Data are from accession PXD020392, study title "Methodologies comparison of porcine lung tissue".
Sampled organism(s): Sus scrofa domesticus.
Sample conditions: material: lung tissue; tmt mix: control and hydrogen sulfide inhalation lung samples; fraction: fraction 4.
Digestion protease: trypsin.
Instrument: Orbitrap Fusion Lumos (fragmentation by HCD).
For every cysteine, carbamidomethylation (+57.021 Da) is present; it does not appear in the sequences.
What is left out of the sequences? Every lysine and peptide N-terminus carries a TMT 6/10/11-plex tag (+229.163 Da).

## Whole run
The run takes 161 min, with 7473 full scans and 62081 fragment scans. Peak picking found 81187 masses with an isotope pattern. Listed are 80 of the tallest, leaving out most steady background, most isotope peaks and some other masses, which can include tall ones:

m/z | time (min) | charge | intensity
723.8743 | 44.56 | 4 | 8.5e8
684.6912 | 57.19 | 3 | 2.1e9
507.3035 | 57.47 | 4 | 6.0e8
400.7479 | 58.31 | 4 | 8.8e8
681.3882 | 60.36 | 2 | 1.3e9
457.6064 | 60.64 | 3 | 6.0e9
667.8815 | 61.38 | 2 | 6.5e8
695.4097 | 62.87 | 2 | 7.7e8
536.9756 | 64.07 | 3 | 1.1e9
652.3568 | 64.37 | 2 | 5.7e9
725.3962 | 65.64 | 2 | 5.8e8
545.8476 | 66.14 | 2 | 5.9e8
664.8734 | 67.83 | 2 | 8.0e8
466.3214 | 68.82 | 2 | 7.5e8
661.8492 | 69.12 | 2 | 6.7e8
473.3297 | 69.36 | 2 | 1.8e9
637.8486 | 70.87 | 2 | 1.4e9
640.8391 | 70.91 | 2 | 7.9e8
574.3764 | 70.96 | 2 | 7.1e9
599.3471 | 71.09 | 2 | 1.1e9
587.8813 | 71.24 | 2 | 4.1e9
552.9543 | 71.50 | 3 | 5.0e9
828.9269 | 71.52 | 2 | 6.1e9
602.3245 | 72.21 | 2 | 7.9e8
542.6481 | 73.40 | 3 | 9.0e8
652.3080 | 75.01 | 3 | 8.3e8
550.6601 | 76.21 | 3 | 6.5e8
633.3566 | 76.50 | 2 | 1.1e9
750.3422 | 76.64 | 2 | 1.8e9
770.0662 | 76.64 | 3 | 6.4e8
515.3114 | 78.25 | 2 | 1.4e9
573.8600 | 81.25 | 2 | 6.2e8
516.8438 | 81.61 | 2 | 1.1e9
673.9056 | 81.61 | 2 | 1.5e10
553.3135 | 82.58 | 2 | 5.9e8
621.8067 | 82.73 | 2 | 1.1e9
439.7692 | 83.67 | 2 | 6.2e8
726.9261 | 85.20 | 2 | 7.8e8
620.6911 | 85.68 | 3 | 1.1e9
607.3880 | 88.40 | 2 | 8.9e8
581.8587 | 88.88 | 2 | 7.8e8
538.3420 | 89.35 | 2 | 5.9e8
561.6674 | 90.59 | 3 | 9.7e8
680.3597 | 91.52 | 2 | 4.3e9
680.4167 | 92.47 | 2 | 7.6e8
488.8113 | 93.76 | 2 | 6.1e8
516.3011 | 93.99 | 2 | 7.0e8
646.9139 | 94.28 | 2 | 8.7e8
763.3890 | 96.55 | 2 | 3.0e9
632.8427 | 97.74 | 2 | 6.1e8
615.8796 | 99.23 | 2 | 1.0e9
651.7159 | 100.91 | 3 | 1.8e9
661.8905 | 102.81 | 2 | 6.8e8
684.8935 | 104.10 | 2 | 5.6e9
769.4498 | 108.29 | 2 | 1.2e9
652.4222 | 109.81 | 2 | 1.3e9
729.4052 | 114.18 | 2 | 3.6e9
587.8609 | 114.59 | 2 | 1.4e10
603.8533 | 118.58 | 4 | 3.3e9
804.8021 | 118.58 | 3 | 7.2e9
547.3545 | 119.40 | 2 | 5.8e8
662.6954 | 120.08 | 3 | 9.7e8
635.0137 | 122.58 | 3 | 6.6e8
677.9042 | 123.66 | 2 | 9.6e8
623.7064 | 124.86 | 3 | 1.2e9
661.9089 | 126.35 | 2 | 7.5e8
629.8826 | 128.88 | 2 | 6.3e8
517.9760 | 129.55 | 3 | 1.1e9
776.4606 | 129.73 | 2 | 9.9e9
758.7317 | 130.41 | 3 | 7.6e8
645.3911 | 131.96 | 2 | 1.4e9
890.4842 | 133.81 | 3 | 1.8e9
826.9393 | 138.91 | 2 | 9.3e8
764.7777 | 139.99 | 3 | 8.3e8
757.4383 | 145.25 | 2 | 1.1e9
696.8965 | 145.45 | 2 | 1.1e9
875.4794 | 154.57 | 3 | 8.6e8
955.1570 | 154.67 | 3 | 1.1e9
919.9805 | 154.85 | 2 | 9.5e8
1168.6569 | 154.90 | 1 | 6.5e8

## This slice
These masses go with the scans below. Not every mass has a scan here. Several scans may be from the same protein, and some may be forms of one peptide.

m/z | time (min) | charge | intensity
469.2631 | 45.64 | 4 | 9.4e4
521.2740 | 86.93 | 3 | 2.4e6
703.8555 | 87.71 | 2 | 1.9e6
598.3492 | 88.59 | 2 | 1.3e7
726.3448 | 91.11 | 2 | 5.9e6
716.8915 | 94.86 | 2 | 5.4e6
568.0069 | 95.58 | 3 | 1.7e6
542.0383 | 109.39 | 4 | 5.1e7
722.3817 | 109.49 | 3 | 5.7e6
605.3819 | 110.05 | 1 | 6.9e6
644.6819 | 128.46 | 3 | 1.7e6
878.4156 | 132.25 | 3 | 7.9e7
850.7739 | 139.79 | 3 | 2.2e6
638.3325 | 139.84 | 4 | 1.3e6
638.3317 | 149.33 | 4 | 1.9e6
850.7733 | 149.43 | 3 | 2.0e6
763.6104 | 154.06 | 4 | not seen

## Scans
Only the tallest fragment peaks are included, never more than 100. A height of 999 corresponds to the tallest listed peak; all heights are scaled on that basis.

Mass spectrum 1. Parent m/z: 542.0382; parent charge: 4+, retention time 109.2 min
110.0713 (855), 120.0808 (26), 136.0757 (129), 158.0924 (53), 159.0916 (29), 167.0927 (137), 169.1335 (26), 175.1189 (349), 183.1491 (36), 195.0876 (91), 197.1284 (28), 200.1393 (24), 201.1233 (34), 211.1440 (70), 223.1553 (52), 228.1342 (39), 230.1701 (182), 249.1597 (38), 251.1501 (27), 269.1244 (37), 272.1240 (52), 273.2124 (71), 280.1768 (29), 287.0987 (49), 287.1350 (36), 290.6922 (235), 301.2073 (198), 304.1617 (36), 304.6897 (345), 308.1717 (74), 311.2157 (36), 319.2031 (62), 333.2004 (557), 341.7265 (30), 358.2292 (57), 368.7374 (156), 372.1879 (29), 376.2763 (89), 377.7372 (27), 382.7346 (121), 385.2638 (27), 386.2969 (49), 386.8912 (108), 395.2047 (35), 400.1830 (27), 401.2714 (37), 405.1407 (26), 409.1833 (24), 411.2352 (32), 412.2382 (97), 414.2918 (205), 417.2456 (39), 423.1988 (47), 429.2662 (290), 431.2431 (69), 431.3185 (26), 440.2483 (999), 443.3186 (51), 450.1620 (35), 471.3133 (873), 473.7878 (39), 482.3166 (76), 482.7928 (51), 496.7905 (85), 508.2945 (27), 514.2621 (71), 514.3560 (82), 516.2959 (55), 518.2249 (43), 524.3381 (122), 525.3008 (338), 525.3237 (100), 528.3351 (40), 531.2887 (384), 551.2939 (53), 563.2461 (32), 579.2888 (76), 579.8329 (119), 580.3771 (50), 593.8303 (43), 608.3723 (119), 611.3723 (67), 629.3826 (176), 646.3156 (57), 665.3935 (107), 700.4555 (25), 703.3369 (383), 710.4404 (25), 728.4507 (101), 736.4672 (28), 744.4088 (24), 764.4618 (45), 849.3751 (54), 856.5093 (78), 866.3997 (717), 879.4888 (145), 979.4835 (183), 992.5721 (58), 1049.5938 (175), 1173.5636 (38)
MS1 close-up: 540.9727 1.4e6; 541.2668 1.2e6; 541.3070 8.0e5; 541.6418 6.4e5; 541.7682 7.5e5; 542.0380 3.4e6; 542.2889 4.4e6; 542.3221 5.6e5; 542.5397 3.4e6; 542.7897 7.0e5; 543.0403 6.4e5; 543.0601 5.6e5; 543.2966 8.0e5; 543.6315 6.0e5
Marked peaks:
- immonium H, 110.0713
- immonium Y, 136.0757
- y1-NH3, 158.0924
- internal GH-CO, 167.0927
- y1, 175.1189
- internal GH, 195.0876
- internal NL-CO, 200.1393
- internal HI-CO, 223.1553
- internal NL, 228.1342
- tag ion, 230.1701
- internal HI, 251.1501
- internal GVD, 272.1240
- a1, 273.2124
- internal GDN, 287.0987
- y2-NH3, 287.1350
- b1, 301.2073
- y2, 304.1617
- b4 2+, 304.6897
- internal LGH, 308.1717
- b5 2+, 333.2004
- b6 2+, 382.7346
- a2, 386.2969
- internal GDNL, 400.1830
- internal HGVD, 409.1833
- b2, 414.2918
- y3, 417.2456
- internal DLGH, 423.1988
- b7-H2O 2+, 431.2431
- b7 2+, 440.2483
- a3, 443.3186
- internal YGDN, 450.1620
- b3, 471.3133
- b8 2+, 496.7905
- y4-NH3, 514.2621
- b9-H2O 2+, 516.2959
- b9 2+, 525.3008
- y4, 531.2887
- a4, 580.3771
- b10 2+, 593.8303
- b4, 608.3723
- y5, 646.3156
- b5, 665.3935
- y6, 703.3369
- a6, 736.4672
- b6, 764.4618
- y7-NH3, 849.3751
- y7, 866.3997
- b7, 879.4888
- y8, 979.4835
- b8, 992.5721
- b9, 1049.5938
- y10, 1173.5636
Possible identities:
1) ALGHGVDLGHIYGDNLER (confidence 99%)
Source protein: Prostaglandin G/H synthase 1 (A0A4X1ULP3)

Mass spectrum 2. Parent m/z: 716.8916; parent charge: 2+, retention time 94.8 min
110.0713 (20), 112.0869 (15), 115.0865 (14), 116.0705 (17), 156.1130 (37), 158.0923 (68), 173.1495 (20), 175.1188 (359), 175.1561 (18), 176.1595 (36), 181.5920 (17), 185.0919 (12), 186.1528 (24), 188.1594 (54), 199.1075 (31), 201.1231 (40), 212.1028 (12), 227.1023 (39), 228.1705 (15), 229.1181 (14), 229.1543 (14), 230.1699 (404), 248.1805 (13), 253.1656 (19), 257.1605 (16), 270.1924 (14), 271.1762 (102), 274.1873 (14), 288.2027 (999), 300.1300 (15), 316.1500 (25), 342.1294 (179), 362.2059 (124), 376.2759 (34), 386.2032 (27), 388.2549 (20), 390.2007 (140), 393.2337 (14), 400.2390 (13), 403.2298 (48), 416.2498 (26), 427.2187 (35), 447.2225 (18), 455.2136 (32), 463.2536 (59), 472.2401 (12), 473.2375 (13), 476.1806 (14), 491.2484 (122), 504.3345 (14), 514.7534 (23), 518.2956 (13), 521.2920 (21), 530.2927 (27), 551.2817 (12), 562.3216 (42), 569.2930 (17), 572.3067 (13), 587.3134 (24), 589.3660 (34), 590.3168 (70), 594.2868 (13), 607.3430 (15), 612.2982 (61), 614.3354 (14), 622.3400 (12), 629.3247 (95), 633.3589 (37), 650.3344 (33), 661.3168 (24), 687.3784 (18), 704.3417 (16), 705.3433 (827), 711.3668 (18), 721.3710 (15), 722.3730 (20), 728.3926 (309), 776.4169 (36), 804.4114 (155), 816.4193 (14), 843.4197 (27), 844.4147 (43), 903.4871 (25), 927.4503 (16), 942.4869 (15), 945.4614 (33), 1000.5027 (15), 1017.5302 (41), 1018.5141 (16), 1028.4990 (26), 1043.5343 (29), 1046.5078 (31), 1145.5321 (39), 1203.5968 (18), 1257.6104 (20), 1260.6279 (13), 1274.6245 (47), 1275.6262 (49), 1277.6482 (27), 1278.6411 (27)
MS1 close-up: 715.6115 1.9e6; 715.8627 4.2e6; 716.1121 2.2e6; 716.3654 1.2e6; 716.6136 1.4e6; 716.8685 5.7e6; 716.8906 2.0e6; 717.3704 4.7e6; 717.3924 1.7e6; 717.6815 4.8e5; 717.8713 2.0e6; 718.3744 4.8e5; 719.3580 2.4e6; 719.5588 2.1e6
Marked peaks:
- immonium R-NH3, 112.0869
- y1-NH3, 158.0923
- y1, 175.1188
- tag ion, 230.1699
- y2-NH3, 257.1605
- y2, 274.1873
- a1, 388.2549
- b1, 416.2498
- b2, 530.2927
- b3, 587.3134
- y5, 589.3660
- a5, 816.4193
- b5, 844.4147
- y8, 903.4871
- b6-H2O, 927.4503
- b6, 945.4614
- y9-NH3, 1000.5027
- y9, 1017.5302
- a7, 1018.5141
- b7-H2O, 1028.4990
- b7, 1046.5078
Possible identities:
1) WNGQETTLVR (confidence 90%)
Source protein: Fatty acid-binding protein, heart (FABP3, O02772)
Another precursor seems to contribute: CTVDVPEDLR, 2+, precursor 716.87. Ions: y2 288.2027, y3 403.2298, b2 491.2484, b3 590.3168, y5 629.3247, b4 705.3433, y6 728.3926, b5 804.4114, y7 843.4197, y8 942.4869, y9 1043.5343, b8 1145.5321

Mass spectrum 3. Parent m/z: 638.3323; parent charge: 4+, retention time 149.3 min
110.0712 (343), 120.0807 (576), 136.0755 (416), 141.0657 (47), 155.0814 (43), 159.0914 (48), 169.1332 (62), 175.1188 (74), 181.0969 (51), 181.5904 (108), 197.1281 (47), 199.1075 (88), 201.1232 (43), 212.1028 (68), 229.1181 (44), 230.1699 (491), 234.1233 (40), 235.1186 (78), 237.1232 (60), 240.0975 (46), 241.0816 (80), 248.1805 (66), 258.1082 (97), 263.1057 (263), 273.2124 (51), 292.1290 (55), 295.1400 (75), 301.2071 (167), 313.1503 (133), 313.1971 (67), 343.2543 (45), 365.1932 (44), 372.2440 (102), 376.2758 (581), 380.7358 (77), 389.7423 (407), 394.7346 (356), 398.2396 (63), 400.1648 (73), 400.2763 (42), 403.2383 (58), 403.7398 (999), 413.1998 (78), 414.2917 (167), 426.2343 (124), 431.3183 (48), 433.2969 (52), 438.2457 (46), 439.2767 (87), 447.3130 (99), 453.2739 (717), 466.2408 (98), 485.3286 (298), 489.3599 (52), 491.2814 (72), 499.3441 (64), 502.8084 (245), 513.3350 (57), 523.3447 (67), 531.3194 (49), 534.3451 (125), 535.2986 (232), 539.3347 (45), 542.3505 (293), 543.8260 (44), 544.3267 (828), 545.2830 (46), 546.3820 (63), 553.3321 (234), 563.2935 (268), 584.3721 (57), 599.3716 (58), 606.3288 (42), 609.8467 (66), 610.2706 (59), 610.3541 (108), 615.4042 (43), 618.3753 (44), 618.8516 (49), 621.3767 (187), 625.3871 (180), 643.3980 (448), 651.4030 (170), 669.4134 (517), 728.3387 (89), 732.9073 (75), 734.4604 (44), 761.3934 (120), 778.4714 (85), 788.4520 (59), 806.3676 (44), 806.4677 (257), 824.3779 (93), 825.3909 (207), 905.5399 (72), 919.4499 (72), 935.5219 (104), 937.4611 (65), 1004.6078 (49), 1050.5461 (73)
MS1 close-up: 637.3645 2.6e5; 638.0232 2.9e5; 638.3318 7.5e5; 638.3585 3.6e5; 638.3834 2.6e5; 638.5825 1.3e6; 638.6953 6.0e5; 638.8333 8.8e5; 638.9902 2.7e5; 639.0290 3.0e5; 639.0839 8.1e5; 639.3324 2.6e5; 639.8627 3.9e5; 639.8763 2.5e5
Marked peaks:
- immonium H, 110.0712
- immonium F, 120.0807
- y2-CH4SO, 199.1075
- internal VT, 201.1232
- internal LD, 229.1181
- tag ion, 230.1699
- internal HP, 235.1186
- y2, 263.1057
- a1, 273.2124
- internal PTN-H2O, 295.1400
- b1, 301.2071
- internal PTN, 313.1503
- internal NLH, 365.1932
- b2, 372.2440
- b6-H2O 2+, 394.7346
- y3, 400.1648
- b6 2+, 403.7398
- y7 2+, 413.1998
- internal PTNL, 426.2343
- b7 2+, 453.2739
- internal TNLH, 466.2408
- b3, 485.3286
- b8 2+, 502.8084
- b9-H2O 2+, 544.3267
- b9 2+, 553.3321
- y5-CH4SO, 563.2935
- b10-H2O 2+, 609.8467
- y5-NH3, 610.2706
- b10 2+, 618.8516
- b5-H2O, 651.4030
- b5, 669.4134
- y6, 728.3387
- b12 2+, 732.9073
- y7-CH4SO, 761.3934
- a6, 778.4714
- b6, 806.4677
- y7, 825.3909
- b7, 905.5399
- b8, 1004.6078
Possible identities:
1) AALPSHVVTMLDNFPTNLHPM(ox) (confidence 70%)
2) AALPSHVVTMLDNFPTNLHP(ox)M (confidence 25%)
The fragments leave the site open.
Source protein: Citrate synthase, mitochondrial (CS, P00889)

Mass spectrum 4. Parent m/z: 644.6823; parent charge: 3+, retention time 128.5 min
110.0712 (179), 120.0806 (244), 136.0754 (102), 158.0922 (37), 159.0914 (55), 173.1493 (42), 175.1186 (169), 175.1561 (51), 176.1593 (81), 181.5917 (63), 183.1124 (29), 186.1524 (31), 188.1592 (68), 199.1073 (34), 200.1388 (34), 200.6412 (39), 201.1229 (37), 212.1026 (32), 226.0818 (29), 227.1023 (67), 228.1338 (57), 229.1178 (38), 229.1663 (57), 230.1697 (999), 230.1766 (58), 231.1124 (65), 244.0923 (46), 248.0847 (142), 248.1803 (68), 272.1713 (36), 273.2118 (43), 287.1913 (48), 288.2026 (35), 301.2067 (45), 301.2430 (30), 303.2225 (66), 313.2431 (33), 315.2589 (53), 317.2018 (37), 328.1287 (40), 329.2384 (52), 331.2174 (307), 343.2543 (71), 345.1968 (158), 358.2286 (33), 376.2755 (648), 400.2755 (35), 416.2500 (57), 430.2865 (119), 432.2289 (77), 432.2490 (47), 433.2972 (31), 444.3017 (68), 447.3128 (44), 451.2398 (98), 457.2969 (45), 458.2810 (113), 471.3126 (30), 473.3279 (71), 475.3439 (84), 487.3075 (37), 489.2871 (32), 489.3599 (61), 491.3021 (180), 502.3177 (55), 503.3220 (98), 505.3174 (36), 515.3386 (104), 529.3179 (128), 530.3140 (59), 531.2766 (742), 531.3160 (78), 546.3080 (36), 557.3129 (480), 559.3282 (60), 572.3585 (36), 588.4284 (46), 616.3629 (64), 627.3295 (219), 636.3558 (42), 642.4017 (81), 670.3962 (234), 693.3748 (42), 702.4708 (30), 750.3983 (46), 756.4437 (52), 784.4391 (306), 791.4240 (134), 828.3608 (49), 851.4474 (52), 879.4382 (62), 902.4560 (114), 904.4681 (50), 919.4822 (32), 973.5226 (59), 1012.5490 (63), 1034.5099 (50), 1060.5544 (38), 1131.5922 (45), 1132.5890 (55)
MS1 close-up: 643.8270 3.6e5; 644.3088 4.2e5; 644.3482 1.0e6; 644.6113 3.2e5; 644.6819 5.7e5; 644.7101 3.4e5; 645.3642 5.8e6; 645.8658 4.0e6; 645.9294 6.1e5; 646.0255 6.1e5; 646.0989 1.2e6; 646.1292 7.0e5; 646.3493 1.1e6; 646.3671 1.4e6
Marked peaks:
- immonium F, 120.0806
- tag ion, 230.1697
- a1, 273.2118
- b1, 301.2067
- y1, 376.2755
- y2, 475.3439
- b3, 489.2871
- y3, 588.4284
- b4, 636.3558
- b5, 693.3748
- y4, 702.4708
- b6, 750.3983
- a7, 851.4474
- b7, 879.4382
Possible identities:
1) ASTFGGEM(ox)GFNLVK (confidence 90%)
Source protein: Prostaglandin G/H synthase 1 (A0A4X1ULP3)

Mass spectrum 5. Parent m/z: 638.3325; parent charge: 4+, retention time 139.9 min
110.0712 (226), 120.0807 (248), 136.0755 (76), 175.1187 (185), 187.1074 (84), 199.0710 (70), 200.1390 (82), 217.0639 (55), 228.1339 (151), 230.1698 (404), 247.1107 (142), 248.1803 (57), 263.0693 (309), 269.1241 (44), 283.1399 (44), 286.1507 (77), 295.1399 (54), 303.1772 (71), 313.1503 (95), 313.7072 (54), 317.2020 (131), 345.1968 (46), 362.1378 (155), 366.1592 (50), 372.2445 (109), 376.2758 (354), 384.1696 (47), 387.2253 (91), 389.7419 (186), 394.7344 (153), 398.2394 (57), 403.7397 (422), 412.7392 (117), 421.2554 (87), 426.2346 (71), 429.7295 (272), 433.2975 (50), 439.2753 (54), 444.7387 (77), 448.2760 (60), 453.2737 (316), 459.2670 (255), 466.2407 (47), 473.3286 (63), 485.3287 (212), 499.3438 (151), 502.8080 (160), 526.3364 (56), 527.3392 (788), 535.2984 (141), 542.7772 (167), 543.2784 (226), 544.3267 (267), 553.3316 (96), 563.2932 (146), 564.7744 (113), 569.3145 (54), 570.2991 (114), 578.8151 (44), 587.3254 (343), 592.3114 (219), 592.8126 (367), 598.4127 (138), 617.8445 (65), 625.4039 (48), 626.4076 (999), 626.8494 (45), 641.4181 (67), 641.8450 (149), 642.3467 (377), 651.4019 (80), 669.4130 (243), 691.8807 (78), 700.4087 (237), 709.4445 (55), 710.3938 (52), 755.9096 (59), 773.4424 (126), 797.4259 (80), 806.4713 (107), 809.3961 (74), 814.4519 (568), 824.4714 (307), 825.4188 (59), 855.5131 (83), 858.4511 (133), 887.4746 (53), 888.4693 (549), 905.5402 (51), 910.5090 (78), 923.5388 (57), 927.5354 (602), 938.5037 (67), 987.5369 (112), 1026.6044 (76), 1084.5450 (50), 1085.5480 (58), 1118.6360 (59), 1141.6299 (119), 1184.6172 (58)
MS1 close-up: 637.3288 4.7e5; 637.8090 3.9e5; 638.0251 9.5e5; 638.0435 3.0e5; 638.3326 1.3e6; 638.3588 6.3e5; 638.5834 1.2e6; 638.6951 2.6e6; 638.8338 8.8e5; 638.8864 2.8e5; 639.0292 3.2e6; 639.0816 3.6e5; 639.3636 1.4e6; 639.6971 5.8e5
Marked peaks:
- immonium H, 110.0712
- immonium F, 120.0807
- tag ion, 230.1698
- y2, 247.1107
- y3-H2O, 366.1592
- b2, 372.2445
- y3, 384.1696
- b6-H2O 2+, 394.7344
- b6 2+, 403.7397
- b7 2+, 453.2737
- b3, 485.3287
- b8 2+, 502.8080
- b9-H2O 2+, 544.3267
- b9 2+, 553.3316
- b10-H2O 2+, 617.8445
- b10 2+, 626.8494
- a5, 641.4181
- b5-H2O, 651.4019
- b5, 669.4130
- b6, 806.4713
- y7, 809.3961
- b7, 905.5402
Possible identities:
1) AALPSHVVTM(ox)LDNFPTNLHPM (confidence 99%)
Source protein: Citrate synthase, mitochondrial (CS, P00889)

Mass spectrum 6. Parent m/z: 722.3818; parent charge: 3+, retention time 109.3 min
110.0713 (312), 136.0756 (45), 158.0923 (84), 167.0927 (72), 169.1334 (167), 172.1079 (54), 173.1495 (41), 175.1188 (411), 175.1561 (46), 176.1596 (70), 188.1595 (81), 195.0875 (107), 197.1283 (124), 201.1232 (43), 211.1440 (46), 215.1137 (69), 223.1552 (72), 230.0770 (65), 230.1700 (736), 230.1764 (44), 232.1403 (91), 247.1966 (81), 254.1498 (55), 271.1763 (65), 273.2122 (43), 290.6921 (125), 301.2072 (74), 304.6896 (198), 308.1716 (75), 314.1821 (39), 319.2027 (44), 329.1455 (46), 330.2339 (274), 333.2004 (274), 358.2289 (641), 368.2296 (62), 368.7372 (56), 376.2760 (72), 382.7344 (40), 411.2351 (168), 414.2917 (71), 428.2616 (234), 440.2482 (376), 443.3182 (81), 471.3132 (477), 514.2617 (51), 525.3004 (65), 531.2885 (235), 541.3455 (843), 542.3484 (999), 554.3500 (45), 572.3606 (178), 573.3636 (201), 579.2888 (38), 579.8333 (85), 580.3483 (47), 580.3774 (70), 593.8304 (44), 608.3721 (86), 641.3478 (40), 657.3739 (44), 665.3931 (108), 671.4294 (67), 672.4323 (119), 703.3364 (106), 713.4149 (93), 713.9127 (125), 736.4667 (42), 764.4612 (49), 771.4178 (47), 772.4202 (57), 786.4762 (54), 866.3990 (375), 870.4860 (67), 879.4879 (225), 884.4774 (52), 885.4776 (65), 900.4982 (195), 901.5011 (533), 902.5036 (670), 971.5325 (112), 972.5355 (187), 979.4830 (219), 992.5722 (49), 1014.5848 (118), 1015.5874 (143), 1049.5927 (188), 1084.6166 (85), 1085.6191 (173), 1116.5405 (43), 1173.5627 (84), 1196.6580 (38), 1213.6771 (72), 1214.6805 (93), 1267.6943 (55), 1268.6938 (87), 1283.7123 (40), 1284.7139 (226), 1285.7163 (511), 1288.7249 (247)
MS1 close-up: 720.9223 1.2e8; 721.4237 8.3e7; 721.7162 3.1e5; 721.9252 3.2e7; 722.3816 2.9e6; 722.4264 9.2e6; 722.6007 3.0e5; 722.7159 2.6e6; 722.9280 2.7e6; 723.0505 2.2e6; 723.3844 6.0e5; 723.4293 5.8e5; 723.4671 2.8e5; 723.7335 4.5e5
Same neutral mass as scan 1, in a different charge state and at about the same time. The peaks in common include that scan's b9 2+, b10 2+, y1, y4, y6, y7, y8 and y10.
Marked peaks:
- immonium H, 110.0713
- immonium Y, 136.0756
- y1-NH3, 158.0923
- y1, 175.1188
- tag ion, 230.1700
- a1, 273.2122
- b1, 301.2072
- b4 2+, 304.6896
- internal LGH, 308.1716
- b5 2+, 333.2004
- b6 2+, 382.7344
- b2, 414.2917
- b7 2+, 440.2482
- a3, 443.3182
- b3, 471.3132
- y4-NH3, 514.2617
- b9 2+, 525.3004
- y4, 531.2885
- a4, 580.3774
- b10 2+, 593.8304
- b4, 608.3721
- b5, 665.3931
- y6, 703.3364
- a6, 736.4667
- b6, 764.4612
- y7, 866.3990
- b7, 879.4879
- y8, 979.4830
- b8, 992.5722
- b9, 1049.5927
- y9, 1116.5405
- y10, 1173.5627
Possible identities:
1) ALGHGVDLGHIYGDNLER (confidence 99%)
Source protein: Prostaglandin G/H synthase 1 (A0A4X1ULP3)

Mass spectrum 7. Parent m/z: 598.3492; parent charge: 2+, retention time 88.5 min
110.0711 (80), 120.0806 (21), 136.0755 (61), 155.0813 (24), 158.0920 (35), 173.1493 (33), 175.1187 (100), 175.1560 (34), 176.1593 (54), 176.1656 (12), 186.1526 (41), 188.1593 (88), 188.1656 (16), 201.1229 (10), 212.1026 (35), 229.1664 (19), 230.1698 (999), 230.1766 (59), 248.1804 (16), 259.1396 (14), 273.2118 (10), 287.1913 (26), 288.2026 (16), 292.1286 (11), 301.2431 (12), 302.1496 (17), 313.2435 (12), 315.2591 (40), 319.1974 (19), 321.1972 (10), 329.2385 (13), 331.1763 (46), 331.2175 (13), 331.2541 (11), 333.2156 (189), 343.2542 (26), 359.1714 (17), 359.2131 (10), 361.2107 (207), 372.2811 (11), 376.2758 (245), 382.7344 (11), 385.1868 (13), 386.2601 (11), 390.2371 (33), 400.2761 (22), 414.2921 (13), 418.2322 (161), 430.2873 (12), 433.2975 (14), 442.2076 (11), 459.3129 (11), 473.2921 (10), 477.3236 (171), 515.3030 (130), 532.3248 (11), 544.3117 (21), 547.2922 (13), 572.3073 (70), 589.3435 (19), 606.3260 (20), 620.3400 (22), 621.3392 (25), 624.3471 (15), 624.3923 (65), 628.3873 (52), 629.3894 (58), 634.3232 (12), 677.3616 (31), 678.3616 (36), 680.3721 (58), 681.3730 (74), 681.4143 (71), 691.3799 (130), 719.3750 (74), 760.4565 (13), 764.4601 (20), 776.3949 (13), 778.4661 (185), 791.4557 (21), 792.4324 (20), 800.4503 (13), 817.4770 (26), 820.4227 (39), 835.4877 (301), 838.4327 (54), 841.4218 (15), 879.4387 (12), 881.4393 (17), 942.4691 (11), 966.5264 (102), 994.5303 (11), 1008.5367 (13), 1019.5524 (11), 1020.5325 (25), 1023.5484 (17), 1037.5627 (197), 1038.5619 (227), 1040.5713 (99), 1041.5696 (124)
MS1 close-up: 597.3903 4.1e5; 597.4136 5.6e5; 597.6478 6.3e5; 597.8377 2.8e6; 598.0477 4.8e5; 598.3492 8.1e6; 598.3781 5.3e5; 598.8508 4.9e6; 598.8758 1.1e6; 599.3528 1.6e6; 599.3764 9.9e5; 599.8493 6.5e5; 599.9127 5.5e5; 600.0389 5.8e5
Marked peaks:
- immonium F, 120.0806
- internal GPG, 212.1026
- tag ion, 230.1698
- internal PGF, 302.1496
- a1, 333.2156
- internal GPGF, 359.1714
- b1, 361.2107
- y1, 376.2758
- a2, 390.2371
- b2, 418.2322
- y2-H2O, 459.3129
- y2, 477.3236
- a4, 544.3117
- b4, 572.3073
- parent-H2O 2+, 589.3435
- y3, 624.3923
- y4, 681.4143
- a5, 691.3799
- b5, 719.3750
- y5-H2O, 760.4565
- y5, 778.4661
- a6, 792.4324
- y6-H2O, 817.4770
- b6, 820.4227
- y6, 835.4877
Possible identities:
1) MGPGFTK (confidence 99%)
Source protein: Prostaglandin G/H synthase 1 (A0A4X1ULP3)

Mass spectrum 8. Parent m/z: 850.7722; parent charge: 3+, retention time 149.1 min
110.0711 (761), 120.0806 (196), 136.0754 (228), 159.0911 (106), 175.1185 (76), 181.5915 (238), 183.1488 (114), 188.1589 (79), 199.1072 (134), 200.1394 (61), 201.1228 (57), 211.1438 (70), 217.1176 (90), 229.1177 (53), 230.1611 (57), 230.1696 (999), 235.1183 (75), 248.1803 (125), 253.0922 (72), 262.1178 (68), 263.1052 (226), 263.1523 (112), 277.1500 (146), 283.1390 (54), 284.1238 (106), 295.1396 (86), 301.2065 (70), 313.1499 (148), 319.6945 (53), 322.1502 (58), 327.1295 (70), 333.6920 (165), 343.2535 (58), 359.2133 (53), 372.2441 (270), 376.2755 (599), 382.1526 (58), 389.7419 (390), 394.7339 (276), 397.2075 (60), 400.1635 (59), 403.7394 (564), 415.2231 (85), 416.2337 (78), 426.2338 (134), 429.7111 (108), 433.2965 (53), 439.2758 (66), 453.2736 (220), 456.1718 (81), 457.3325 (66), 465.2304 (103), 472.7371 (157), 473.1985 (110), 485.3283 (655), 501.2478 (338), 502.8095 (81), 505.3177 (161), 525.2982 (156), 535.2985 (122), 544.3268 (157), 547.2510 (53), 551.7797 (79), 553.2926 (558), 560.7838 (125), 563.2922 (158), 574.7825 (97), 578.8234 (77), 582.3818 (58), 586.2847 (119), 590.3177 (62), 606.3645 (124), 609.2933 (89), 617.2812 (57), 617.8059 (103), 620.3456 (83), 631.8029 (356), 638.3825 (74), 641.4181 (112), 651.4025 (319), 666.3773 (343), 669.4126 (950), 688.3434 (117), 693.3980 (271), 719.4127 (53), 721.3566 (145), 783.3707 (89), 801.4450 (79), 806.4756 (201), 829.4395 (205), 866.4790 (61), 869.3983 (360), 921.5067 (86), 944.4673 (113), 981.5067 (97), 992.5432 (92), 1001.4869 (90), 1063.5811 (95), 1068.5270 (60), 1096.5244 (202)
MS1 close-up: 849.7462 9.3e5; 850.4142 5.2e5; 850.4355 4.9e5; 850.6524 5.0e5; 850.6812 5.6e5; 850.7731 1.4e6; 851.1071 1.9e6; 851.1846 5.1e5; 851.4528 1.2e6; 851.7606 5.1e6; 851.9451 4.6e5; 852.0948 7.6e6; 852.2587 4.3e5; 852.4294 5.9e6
Same neutral mass as scan 5, at another charge, but 9 min later. A modification may sit on another residue here, which would move the fragments between the two sites. Recurring here: scan 5's b2, b3, b5, b6, b6 2+, b7 2+ and b8 2+.
Marked peaks:
- immonium H, 110.0711
- immonium F, 120.0806
- tag ion, 230.1696
- y2, 263.1052
- internal PTN-H2O, 295.1396
- b1, 301.2065
- internal PTN, 313.1499
- internal PSH, 322.1502
- b2, 372.2441
- y3-H2O, 382.1526
- b6-H2O 2+, 394.7339
- y3, 400.1635
- b6 2+, 403.7394
- internal PTNL, 426.2338
- b7 2+, 453.2736
- a3, 457.3325
- b3, 485.3283
- b8 2+, 502.8095
- b9-H2O 2+, 544.3268
- internal PTNLH, 563.2922
- b4, 582.3818
- a5, 641.4181
- b5-H2O, 651.4025
- b5, 669.4126
- b6, 806.4756
Possible identities:
1) AALPSHVVTMLDNFPTNLHP(ox)M (confidence 90%)
2) AALPSHVVTMLDNFPTNLHPM(ox) (confidence 10%)
The fragments leave the site open.
Source protein: Citrate synthase, mitochondrial (CS, P00889)

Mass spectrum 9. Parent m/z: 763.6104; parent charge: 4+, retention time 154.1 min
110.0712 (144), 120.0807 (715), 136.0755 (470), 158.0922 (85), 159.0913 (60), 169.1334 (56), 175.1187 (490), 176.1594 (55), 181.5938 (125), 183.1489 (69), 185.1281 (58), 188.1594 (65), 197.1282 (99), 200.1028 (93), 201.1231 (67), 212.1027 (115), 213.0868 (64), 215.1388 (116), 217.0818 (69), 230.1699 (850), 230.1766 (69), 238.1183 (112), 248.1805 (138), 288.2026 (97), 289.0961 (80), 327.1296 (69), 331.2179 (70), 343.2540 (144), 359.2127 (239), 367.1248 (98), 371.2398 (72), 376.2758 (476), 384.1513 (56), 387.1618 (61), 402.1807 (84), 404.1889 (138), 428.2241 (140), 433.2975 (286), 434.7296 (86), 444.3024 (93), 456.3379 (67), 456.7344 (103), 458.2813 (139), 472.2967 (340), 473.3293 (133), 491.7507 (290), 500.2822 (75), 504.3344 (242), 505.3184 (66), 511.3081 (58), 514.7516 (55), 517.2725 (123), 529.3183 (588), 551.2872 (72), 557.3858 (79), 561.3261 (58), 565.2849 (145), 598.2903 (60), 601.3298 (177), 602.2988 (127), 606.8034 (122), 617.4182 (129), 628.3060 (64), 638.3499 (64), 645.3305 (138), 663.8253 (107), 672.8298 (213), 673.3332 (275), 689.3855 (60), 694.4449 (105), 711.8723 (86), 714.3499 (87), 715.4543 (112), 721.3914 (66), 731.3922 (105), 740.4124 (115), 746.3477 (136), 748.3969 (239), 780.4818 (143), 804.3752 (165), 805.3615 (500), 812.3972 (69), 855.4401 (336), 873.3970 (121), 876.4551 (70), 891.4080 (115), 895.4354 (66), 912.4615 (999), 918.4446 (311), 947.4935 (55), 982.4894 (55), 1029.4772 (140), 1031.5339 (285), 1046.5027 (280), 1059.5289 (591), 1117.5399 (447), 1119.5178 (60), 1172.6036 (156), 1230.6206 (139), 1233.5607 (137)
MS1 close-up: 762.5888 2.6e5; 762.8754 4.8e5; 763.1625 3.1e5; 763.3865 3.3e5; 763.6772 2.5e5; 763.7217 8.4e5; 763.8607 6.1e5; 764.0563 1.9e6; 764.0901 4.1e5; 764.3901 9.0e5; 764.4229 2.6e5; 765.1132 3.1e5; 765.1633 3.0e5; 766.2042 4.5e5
Marked peaks:
- immonium H, 110.0712
- immonium F, 120.0807
- immonium Y, 136.0755
- y1-NH3, 158.0922
- immonium W, 159.0913
- y1, 175.1187
- tag ion, 230.1699
- b1, 343.2540
- y3-CH4SO, 371.2398
- b5 2+, 434.7296
- b2, 458.2813
- b6 2+, 491.7507
- y4-CH4SO, 500.2822
- b7 2+, 565.2849
- y5-CH4SO, 601.3298
- b8-H2O 2+, 606.8034
- b9-H2O 2+, 663.8253
- b9 2+, 672.8298
- b9 2+ 13C, 673.3332
- b4, 731.3922
- b10 2+, 746.3477
- y6-CH4SO, 748.3969
- y6, 812.3972
- y7-CH4SO, 876.4551
- y8-CH4SO, 947.4935
- b6, 982.4894
- b8, 1230.6206
Possible identities:
1) LDWSHNFTNM(ox)LGYTDAQFTELM(ox)R (confidence 99%)
Source protein: Citrate synthase, mitochondrial (CS, P00889)

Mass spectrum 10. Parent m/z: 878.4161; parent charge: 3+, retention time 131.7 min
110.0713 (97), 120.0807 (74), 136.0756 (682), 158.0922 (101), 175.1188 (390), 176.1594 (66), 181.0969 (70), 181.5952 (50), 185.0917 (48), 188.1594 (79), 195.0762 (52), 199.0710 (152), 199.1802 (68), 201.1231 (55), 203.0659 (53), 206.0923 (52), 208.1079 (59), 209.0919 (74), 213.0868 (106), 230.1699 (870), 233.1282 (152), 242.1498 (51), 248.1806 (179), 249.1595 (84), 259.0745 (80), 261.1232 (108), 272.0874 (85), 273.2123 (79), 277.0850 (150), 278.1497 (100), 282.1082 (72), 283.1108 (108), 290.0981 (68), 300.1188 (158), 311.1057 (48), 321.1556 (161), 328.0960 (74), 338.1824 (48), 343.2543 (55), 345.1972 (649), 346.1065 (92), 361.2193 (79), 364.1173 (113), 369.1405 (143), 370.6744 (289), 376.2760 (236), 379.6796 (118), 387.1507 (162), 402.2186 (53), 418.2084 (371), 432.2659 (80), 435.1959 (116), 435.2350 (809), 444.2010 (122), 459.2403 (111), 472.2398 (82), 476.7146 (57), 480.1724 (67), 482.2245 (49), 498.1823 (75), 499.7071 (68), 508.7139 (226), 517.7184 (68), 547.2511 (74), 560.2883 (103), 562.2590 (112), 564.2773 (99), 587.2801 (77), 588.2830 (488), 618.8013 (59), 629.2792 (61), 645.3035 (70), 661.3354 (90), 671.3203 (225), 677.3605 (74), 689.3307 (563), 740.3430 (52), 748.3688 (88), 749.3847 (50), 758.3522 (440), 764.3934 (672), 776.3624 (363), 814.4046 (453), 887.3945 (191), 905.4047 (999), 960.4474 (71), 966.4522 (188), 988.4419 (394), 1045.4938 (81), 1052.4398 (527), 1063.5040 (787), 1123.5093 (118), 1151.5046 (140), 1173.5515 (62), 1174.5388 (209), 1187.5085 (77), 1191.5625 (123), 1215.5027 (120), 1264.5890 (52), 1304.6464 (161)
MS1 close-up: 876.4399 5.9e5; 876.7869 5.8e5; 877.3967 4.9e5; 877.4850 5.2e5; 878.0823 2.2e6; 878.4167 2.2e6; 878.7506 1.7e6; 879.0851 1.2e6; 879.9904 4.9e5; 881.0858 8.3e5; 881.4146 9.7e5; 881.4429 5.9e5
Marked peaks: none
Possible identities: unidentified

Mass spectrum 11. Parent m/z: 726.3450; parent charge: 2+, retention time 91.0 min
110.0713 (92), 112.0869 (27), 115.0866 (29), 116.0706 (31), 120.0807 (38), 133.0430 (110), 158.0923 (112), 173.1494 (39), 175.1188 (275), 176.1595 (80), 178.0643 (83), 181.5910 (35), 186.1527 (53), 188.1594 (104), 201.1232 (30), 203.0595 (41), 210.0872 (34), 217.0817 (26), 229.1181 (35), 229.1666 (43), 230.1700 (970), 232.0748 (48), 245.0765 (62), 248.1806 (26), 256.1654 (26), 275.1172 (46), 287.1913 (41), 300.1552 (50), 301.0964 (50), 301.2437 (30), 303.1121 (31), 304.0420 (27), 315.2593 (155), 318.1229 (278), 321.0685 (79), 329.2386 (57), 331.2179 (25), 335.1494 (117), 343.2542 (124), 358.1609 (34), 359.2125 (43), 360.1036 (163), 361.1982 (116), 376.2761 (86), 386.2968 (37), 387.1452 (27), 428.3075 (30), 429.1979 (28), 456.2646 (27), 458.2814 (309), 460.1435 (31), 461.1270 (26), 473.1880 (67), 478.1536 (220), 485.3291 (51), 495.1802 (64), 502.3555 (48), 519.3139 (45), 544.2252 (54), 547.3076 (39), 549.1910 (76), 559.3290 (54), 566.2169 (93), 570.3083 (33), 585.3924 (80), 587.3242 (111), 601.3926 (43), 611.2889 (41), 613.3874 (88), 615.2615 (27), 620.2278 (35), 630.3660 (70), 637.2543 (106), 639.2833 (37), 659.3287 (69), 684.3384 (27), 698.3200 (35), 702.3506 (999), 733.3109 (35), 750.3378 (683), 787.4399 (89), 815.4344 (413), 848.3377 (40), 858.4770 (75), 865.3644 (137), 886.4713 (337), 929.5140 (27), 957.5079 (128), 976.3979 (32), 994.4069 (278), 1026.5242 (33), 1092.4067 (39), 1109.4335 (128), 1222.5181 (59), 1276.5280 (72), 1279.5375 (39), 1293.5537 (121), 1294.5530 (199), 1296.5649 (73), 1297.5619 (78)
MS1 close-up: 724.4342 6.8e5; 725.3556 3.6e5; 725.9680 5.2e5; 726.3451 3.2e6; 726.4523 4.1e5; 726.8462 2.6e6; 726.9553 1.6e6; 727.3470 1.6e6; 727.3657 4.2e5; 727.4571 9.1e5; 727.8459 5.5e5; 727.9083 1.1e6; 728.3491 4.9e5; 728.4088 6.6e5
Marked peaks:
- immonium R-NH3, 112.0869
- immonium C(cam), 133.0430
- y1-NH3, 158.0923
- y1, 175.1188
- internal DL-CO, 201.1232
- internal DE-CO, 217.0817
- internal DL, 229.1181
- tag ion, 230.1700
- internal AC, 232.0748
- internal DE, 245.0765
- internal LAA, 256.1654
- internal DLA, 300.1552
- internal AAC, 303.1121
- a1, 315.2593
- y2-NH3, 318.1229
- internal CC, 321.0685
- y2, 335.1494
- b1, 343.2542
- internal EDL, 358.1609
- internal DED, 360.1036
- internal EDLA, 429.1979
- b2, 458.2814
- internal DEDL, 473.1880
- y3-NH3, 478.1536
- y3, 495.1802
- y4-NH3, 549.1910
- a3, 559.3290
- y4, 566.2169
- b3, 587.3242
- y5-NH3, 620.2278
- y5, 637.2543
- b4-H2O, 684.3384
- b4, 702.3506
- y6-NH3, 733.3109
- y6, 750.3378
- a5, 787.4399
- b5, 815.4344
- y7-NH3, 848.3377
- a6, 858.4770
- y7, 865.3644
- b6, 886.4713
- a7, 929.5140
- b7, 957.5079
- y8-H2O, 976.3979
- y8, 994.4069
- y9-NH3, 1092.4067
- y9, 1109.4335
Possible identities:
1) LDEDLAACCR (confidence 99%)
Source protein: 2',3'-cyclic-nucleotide 3'-phosphodiesterase (CNP, A0A4X1U7M1)

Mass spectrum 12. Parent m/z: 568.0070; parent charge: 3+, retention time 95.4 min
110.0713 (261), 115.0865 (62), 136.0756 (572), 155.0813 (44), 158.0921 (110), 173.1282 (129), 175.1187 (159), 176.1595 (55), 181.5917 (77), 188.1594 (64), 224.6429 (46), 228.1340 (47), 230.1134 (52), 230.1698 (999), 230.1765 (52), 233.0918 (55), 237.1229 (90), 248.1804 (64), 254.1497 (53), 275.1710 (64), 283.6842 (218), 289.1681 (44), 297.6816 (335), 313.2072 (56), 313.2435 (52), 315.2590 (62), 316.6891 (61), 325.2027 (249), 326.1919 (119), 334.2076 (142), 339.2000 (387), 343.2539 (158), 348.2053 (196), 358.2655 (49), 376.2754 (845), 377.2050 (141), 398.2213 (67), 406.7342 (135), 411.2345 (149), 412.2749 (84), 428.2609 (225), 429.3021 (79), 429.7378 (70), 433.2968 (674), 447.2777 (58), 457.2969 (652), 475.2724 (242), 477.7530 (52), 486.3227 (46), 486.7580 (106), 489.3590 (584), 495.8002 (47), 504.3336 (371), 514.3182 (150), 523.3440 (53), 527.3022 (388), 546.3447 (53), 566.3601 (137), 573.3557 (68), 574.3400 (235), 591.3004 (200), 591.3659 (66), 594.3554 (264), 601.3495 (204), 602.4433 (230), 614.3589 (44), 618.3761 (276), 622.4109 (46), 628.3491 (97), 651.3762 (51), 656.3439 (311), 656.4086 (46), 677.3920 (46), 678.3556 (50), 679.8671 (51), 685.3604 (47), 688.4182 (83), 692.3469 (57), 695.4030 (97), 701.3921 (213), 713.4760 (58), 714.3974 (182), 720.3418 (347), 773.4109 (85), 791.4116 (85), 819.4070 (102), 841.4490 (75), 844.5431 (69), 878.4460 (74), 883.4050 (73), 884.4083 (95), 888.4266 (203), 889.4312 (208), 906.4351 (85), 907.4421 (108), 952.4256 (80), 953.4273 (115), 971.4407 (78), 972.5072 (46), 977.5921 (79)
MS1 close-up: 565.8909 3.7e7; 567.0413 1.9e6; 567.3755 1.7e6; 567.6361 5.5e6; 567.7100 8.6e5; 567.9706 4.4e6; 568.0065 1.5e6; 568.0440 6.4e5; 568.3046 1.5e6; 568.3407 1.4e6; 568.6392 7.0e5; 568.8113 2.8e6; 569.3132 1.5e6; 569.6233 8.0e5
Marked peaks:
- immonium H, 110.0713
- immonium Y, 136.0756
- tag ion, 230.1698
- b3-NH3 2+, 289.1681
- b3 2+, 297.6816
- a1, 315.2590
- b4-H2O 2+, 339.2000
- b1, 343.2539
- b4 2+, 348.2053
- y1-H2O, 358.2655
- y1, 376.2754
- a2, 429.3021
- b5 2+, 429.7378
- b2, 457.2969
- b6-H2O 2+, 477.7530
- b6 2+, 486.7580
- y2, 489.3590
- a3, 566.3601
- b3, 594.3554
- y3, 602.4433
- y8-H2O 2+, 614.3589
- b4-H2O, 677.3920
- b4, 695.4030
- y4-NH3, 713.4760
- y5, 844.5431
- b6, 972.5072
Possible identities:
1) LNHTYNQLLK (confidence 99%)
Source protein: Girdin isoform X2 (A0A480VVM2)
Another precursor seems to contribute: M(ox)VDEYSLNAGK, 3+, precursor 567.64. Ions: y2 433.2968, y3 504.3336, b3 591.3004, y4 618.3761, b4 720.3418, b5 883.4050

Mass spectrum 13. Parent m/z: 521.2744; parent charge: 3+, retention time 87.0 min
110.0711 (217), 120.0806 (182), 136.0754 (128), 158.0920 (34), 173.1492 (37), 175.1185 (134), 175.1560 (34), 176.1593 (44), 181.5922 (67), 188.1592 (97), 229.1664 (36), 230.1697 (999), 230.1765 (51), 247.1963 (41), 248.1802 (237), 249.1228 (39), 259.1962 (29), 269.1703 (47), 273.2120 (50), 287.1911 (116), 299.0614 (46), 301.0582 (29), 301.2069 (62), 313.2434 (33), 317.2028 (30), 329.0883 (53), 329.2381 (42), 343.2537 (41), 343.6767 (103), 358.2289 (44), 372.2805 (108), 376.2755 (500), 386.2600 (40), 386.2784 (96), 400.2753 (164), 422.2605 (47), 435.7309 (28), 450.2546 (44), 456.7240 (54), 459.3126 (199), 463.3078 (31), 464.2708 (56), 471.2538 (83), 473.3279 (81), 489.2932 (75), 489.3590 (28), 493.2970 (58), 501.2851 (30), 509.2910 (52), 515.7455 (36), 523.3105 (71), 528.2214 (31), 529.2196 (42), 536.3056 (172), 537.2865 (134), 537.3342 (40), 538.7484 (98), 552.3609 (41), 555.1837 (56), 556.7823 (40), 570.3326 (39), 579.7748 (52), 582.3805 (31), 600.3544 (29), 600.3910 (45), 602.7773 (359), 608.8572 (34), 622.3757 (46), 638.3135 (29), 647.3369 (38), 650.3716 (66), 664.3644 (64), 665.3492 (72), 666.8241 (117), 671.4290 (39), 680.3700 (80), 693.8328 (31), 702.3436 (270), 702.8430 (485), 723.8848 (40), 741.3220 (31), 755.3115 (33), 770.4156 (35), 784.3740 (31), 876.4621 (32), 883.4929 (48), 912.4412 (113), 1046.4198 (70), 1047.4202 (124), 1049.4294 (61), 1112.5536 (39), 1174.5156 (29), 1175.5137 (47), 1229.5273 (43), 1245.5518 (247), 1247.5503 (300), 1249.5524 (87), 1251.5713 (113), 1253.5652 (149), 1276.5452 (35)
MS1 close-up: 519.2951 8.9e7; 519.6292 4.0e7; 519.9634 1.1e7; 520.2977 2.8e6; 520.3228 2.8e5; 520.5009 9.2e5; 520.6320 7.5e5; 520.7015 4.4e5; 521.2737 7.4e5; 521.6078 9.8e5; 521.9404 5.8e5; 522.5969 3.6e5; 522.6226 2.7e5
Marked peaks:
- immonium Y, 136.0754
- tag ion, 230.1697
- a1, 259.1962
- b1, 287.1911
- y1, 376.2755
- a2, 422.2605
- b2, 450.2546
- y5 2+, 456.7240
- a3, 509.2910
- b3, 537.2865
- y7 2+, 556.7823
- a4, 622.3757
- y8 2+, 638.3135
- y3-NH3, 647.3369
- b4, 650.3716
- y3, 664.3644
- y5, 912.4412
- y7, 1112.5536
Possible identities:
1) GYSIPECQK plus a sodium ion in place of a proton (+21.982 Da), site not determined (confidence 85%)
2) anything else (confidence 15%)
Source protein: Citrate synthase, mitochondrial (CS, P00889)

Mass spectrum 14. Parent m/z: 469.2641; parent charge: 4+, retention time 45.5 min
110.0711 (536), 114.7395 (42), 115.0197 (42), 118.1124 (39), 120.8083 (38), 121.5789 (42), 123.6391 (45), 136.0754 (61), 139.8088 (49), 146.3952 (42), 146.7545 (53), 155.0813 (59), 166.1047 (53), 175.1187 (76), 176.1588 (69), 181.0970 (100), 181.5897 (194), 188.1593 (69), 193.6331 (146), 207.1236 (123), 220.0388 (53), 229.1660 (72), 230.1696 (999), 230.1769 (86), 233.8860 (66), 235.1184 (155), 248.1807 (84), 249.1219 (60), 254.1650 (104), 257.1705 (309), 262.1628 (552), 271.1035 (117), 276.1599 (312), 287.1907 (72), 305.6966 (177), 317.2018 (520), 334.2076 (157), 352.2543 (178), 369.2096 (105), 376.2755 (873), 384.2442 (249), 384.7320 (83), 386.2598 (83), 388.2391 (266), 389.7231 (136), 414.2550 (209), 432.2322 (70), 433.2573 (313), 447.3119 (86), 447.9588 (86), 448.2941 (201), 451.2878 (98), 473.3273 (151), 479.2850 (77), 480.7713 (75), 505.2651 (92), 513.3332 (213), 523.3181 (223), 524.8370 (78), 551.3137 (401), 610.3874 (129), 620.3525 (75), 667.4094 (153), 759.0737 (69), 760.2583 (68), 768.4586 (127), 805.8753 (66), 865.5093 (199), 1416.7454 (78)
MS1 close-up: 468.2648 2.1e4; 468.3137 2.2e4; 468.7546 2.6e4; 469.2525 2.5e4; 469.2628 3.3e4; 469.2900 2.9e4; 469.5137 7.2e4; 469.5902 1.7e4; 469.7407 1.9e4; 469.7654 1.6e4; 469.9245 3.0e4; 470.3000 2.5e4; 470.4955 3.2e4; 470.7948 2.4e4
Marked peaks:
- immonium H, 110.0711
- internal GP, 155.0813
- internal PH-CO, 207.1236
- tag ion, 230.1696
- internal PH, 235.1184
- y2 2+, 257.1705
- b3 2+, 276.1599
- y3 2+, 305.6966
- b1, 317.2018
- y4 2+, 334.2076
- b5 2+, 369.2096
- y1, 376.2755
- y5 2+, 384.7320
- a2, 386.2598
- b2, 414.2550
- b7-H2O 2+, 432.2322
- y6 2+, 433.2573
- b9 2+, 505.2651
- y2, 513.3332
- a3, 523.3181
- b3, 551.3137
- y3, 610.3874
- y4, 667.4094
- y5, 768.4586
- y6, 865.5093
Possible identities:
1) SPHVSGSGAPTGPHK (confidence 99%)
Source protein: MLLT6, PHD finger containing (MLLT6, A0A8D1EI21)

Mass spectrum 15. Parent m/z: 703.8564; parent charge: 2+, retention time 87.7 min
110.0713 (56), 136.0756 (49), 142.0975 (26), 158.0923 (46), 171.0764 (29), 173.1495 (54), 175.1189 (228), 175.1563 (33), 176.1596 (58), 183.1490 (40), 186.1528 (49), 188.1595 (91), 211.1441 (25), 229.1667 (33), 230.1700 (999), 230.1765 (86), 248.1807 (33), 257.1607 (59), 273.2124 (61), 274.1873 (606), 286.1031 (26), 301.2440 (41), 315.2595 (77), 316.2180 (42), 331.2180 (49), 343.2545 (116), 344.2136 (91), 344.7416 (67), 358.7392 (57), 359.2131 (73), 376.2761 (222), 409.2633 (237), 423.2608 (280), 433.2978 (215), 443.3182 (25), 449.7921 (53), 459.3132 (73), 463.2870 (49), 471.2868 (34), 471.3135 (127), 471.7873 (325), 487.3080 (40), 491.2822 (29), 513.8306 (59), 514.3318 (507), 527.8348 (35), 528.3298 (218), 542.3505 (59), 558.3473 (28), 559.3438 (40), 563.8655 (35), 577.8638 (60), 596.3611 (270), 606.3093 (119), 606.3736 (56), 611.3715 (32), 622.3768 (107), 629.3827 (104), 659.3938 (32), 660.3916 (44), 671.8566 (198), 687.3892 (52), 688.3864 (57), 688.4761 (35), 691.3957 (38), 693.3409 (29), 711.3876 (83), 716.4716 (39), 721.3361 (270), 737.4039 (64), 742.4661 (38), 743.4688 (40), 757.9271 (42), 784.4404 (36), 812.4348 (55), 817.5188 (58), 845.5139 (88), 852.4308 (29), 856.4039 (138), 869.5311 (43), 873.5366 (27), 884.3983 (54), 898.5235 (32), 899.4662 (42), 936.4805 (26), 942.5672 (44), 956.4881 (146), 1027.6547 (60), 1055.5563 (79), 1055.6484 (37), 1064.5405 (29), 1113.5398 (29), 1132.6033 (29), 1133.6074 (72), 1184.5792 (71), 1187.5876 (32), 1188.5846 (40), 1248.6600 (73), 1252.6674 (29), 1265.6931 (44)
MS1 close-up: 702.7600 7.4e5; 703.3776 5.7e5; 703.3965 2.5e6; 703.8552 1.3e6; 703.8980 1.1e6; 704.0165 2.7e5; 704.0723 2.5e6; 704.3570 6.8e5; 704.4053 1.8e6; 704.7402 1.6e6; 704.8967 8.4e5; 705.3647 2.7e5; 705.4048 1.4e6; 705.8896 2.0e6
Marked peaks:
- immonium Y, 136.0756
- tag ion, 230.1700
- a1, 316.2180
- b1, 344.2136
- y1, 376.2761
- y2-CH4SO, 459.3132
- a2, 463.2870
- b2, 491.2822
- b3, 606.3093
- y3-CH4SO, 622.3768
- parent-CH4SO 2+, 671.8566
- a4, 693.3409
- b4, 721.3361
- y4-CH4SO, 737.4039
- y5-CH4SO, 852.4308
- a5, 856.4039
- b5, 884.3983
Possible identities:
1) NFDDYM(ox)K (confidence 75%)
2) anything else (confidence 25%)
Source protein: Fatty acid-binding protein, heart (FABP3, O02772) (or a close relative), if the peptide is right
Another precursor seems to contribute: EKEPIVGSTDYGK, 3+, precursor 704.07. Ions: y2 433.2978, y3 596.3611, y4 711.3876, b2 716.4716, y5 812.4348, b3 845.5139, y6 899.4662, b4 942.5672, y7 956.4881, y8 1055.5563, b5 1055.6484, y10 1265.6931

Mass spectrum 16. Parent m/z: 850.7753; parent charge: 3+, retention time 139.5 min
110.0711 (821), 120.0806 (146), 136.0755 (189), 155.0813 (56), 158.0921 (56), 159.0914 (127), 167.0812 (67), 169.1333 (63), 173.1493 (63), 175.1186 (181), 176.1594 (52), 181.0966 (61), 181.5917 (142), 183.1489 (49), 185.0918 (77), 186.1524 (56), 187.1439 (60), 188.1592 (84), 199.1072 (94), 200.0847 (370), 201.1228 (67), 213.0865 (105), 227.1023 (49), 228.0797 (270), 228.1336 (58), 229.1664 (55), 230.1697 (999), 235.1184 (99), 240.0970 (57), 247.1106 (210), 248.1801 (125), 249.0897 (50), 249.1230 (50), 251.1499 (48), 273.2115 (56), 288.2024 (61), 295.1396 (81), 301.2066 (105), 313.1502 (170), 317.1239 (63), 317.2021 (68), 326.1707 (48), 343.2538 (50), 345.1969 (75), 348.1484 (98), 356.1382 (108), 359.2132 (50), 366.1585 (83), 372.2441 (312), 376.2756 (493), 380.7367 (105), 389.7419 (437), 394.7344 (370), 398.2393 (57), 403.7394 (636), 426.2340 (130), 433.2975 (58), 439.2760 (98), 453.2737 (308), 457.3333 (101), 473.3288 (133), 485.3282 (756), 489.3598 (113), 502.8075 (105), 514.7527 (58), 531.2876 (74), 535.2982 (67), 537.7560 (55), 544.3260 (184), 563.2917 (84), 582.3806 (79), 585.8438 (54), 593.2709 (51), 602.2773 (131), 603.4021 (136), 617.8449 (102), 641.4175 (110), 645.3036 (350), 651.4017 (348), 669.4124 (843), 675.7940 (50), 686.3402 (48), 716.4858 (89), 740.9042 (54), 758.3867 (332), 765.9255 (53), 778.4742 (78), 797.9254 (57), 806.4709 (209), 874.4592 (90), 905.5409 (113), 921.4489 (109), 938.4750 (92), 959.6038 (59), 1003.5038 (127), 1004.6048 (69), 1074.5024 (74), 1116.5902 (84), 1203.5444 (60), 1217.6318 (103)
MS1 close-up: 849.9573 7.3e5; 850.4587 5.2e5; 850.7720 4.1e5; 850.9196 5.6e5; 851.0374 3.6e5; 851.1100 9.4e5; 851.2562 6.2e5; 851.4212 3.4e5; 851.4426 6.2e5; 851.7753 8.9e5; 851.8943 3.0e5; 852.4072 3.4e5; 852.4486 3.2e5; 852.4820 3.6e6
Same neutral mass as scan 5, in a different charge state and at about the same time. Shared peaks include that scan's b3, b5, b6, b6 2+, b7, b7 2+, b8 2+ and y2.
Marked peaks:
- immonium H, 110.0711
- immonium F, 120.0806
- internal PS-H2O, 167.0812
- internal PT-H2O, 181.0966
- internal PS, 185.0918
- internal PT, 199.1072
- internal VT, 201.1228
- internal NL, 228.1336
- tag ion, 230.1697
- internal HP, 235.1184
- y2, 247.1106
- internal TM(ox), 249.0897
- internal LH, 251.1499
- a1, 273.2115
- internal PTN-H2O, 295.1396
- b1, 301.2066
- internal PTN, 313.1502
- y3-H2O, 366.1585
- b2, 372.2441
- b6-H2O 2+, 394.7344
- b6 2+, 403.7394
- internal PTNL, 426.2340
- b7 2+, 453.2737
- a3, 457.3333
- b3, 485.3282
- b8 2+, 502.8075
- b9-H2O 2+, 544.3260
- internal PTNLH, 563.2917
- b4, 582.3806
- y10 2+, 593.2709
- b10-H2O 2+, 617.8449
- a5, 641.4175
- b5-H2O, 651.4017
- b5, 669.4124
- b12 2+, 740.9042
- a6, 778.4742
- b13 2+, 797.9254
- b6, 806.4709
- b7, 905.5409
- b8, 1004.6048
Possible identities:
1) AALPSHVVTM(ox)LDNFPTNLHPM (confidence 99%)
Source protein: Citrate synthase, mitochondrial (CS, P00889)

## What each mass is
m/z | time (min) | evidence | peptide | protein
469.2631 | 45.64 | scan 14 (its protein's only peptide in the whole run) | SPHVSGSGAPTGPHK | MLLT6 (rests on one peptide)
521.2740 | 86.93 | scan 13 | GYSIPECQK, carrying a sodium ion in place of a proton (+21.982 Da) at an undetermined site | CS
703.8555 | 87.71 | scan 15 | NFDDYM(ox)K (uncertain) | FABP3 (or a close relative), if the peptide is right
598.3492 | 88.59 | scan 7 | MGPGFTK | Prostaglandin G/H synthase 1 (A0A4X1ULP3)
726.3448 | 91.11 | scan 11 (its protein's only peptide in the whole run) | LDEDLAACCR | CNP (rests on one peptide)
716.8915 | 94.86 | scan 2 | WNGQETTLVR | FABP3
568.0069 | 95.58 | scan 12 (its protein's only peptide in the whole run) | LNHTYNQLLK | Girdin isoform X2 (A0A480VVM2) (rests on one peptide)
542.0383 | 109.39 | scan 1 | ALGHGVDLGHIYGDNLER | Prostaglandin G/H synthase 1 (A0A4X1ULP3)
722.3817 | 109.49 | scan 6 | ALGHGVDLGHIYGDNLER | Prostaglandin G/H synthase 1 (A0A4X1ULP3)
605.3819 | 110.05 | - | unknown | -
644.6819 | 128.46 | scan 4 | ASTFGGEM(ox)GFNLVK | Prostaglandin G/H synthase 1 (A0A4X1ULP3)
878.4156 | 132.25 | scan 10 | unknown | -
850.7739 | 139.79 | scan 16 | AALPSHVVTM(ox)LDNFPTNLHPM | CS
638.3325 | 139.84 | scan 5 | AALPSHVVTM(ox)LDNFPTNLHPM | CS
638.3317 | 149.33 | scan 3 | AALPSHVVTMLDNFPTNLHPM(ox) (site uncertain) | CS
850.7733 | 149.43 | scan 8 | AALPSHVVTMLDNFPTNLHP(ox)M (site uncertain) | CS
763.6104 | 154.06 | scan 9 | LDWSHNFTNM(ox)LGYTDAQFTELM(ox)R | CS

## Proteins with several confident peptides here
- Scans 1, 4, 6 and 7: 3 peptides of Prostaglandin G/H synthase 1 (A0A4X1ULP3). These scans cover residues 226-250 and 558-571 of its 611 residues.
- Scans 3, 5, 8, 9, 13 and 16: 3 peptides of Citrate synthase, mitochondrial (CS, P00889). These scans cover residues 95-103, 145-165 and 234-256 of its 464 residues.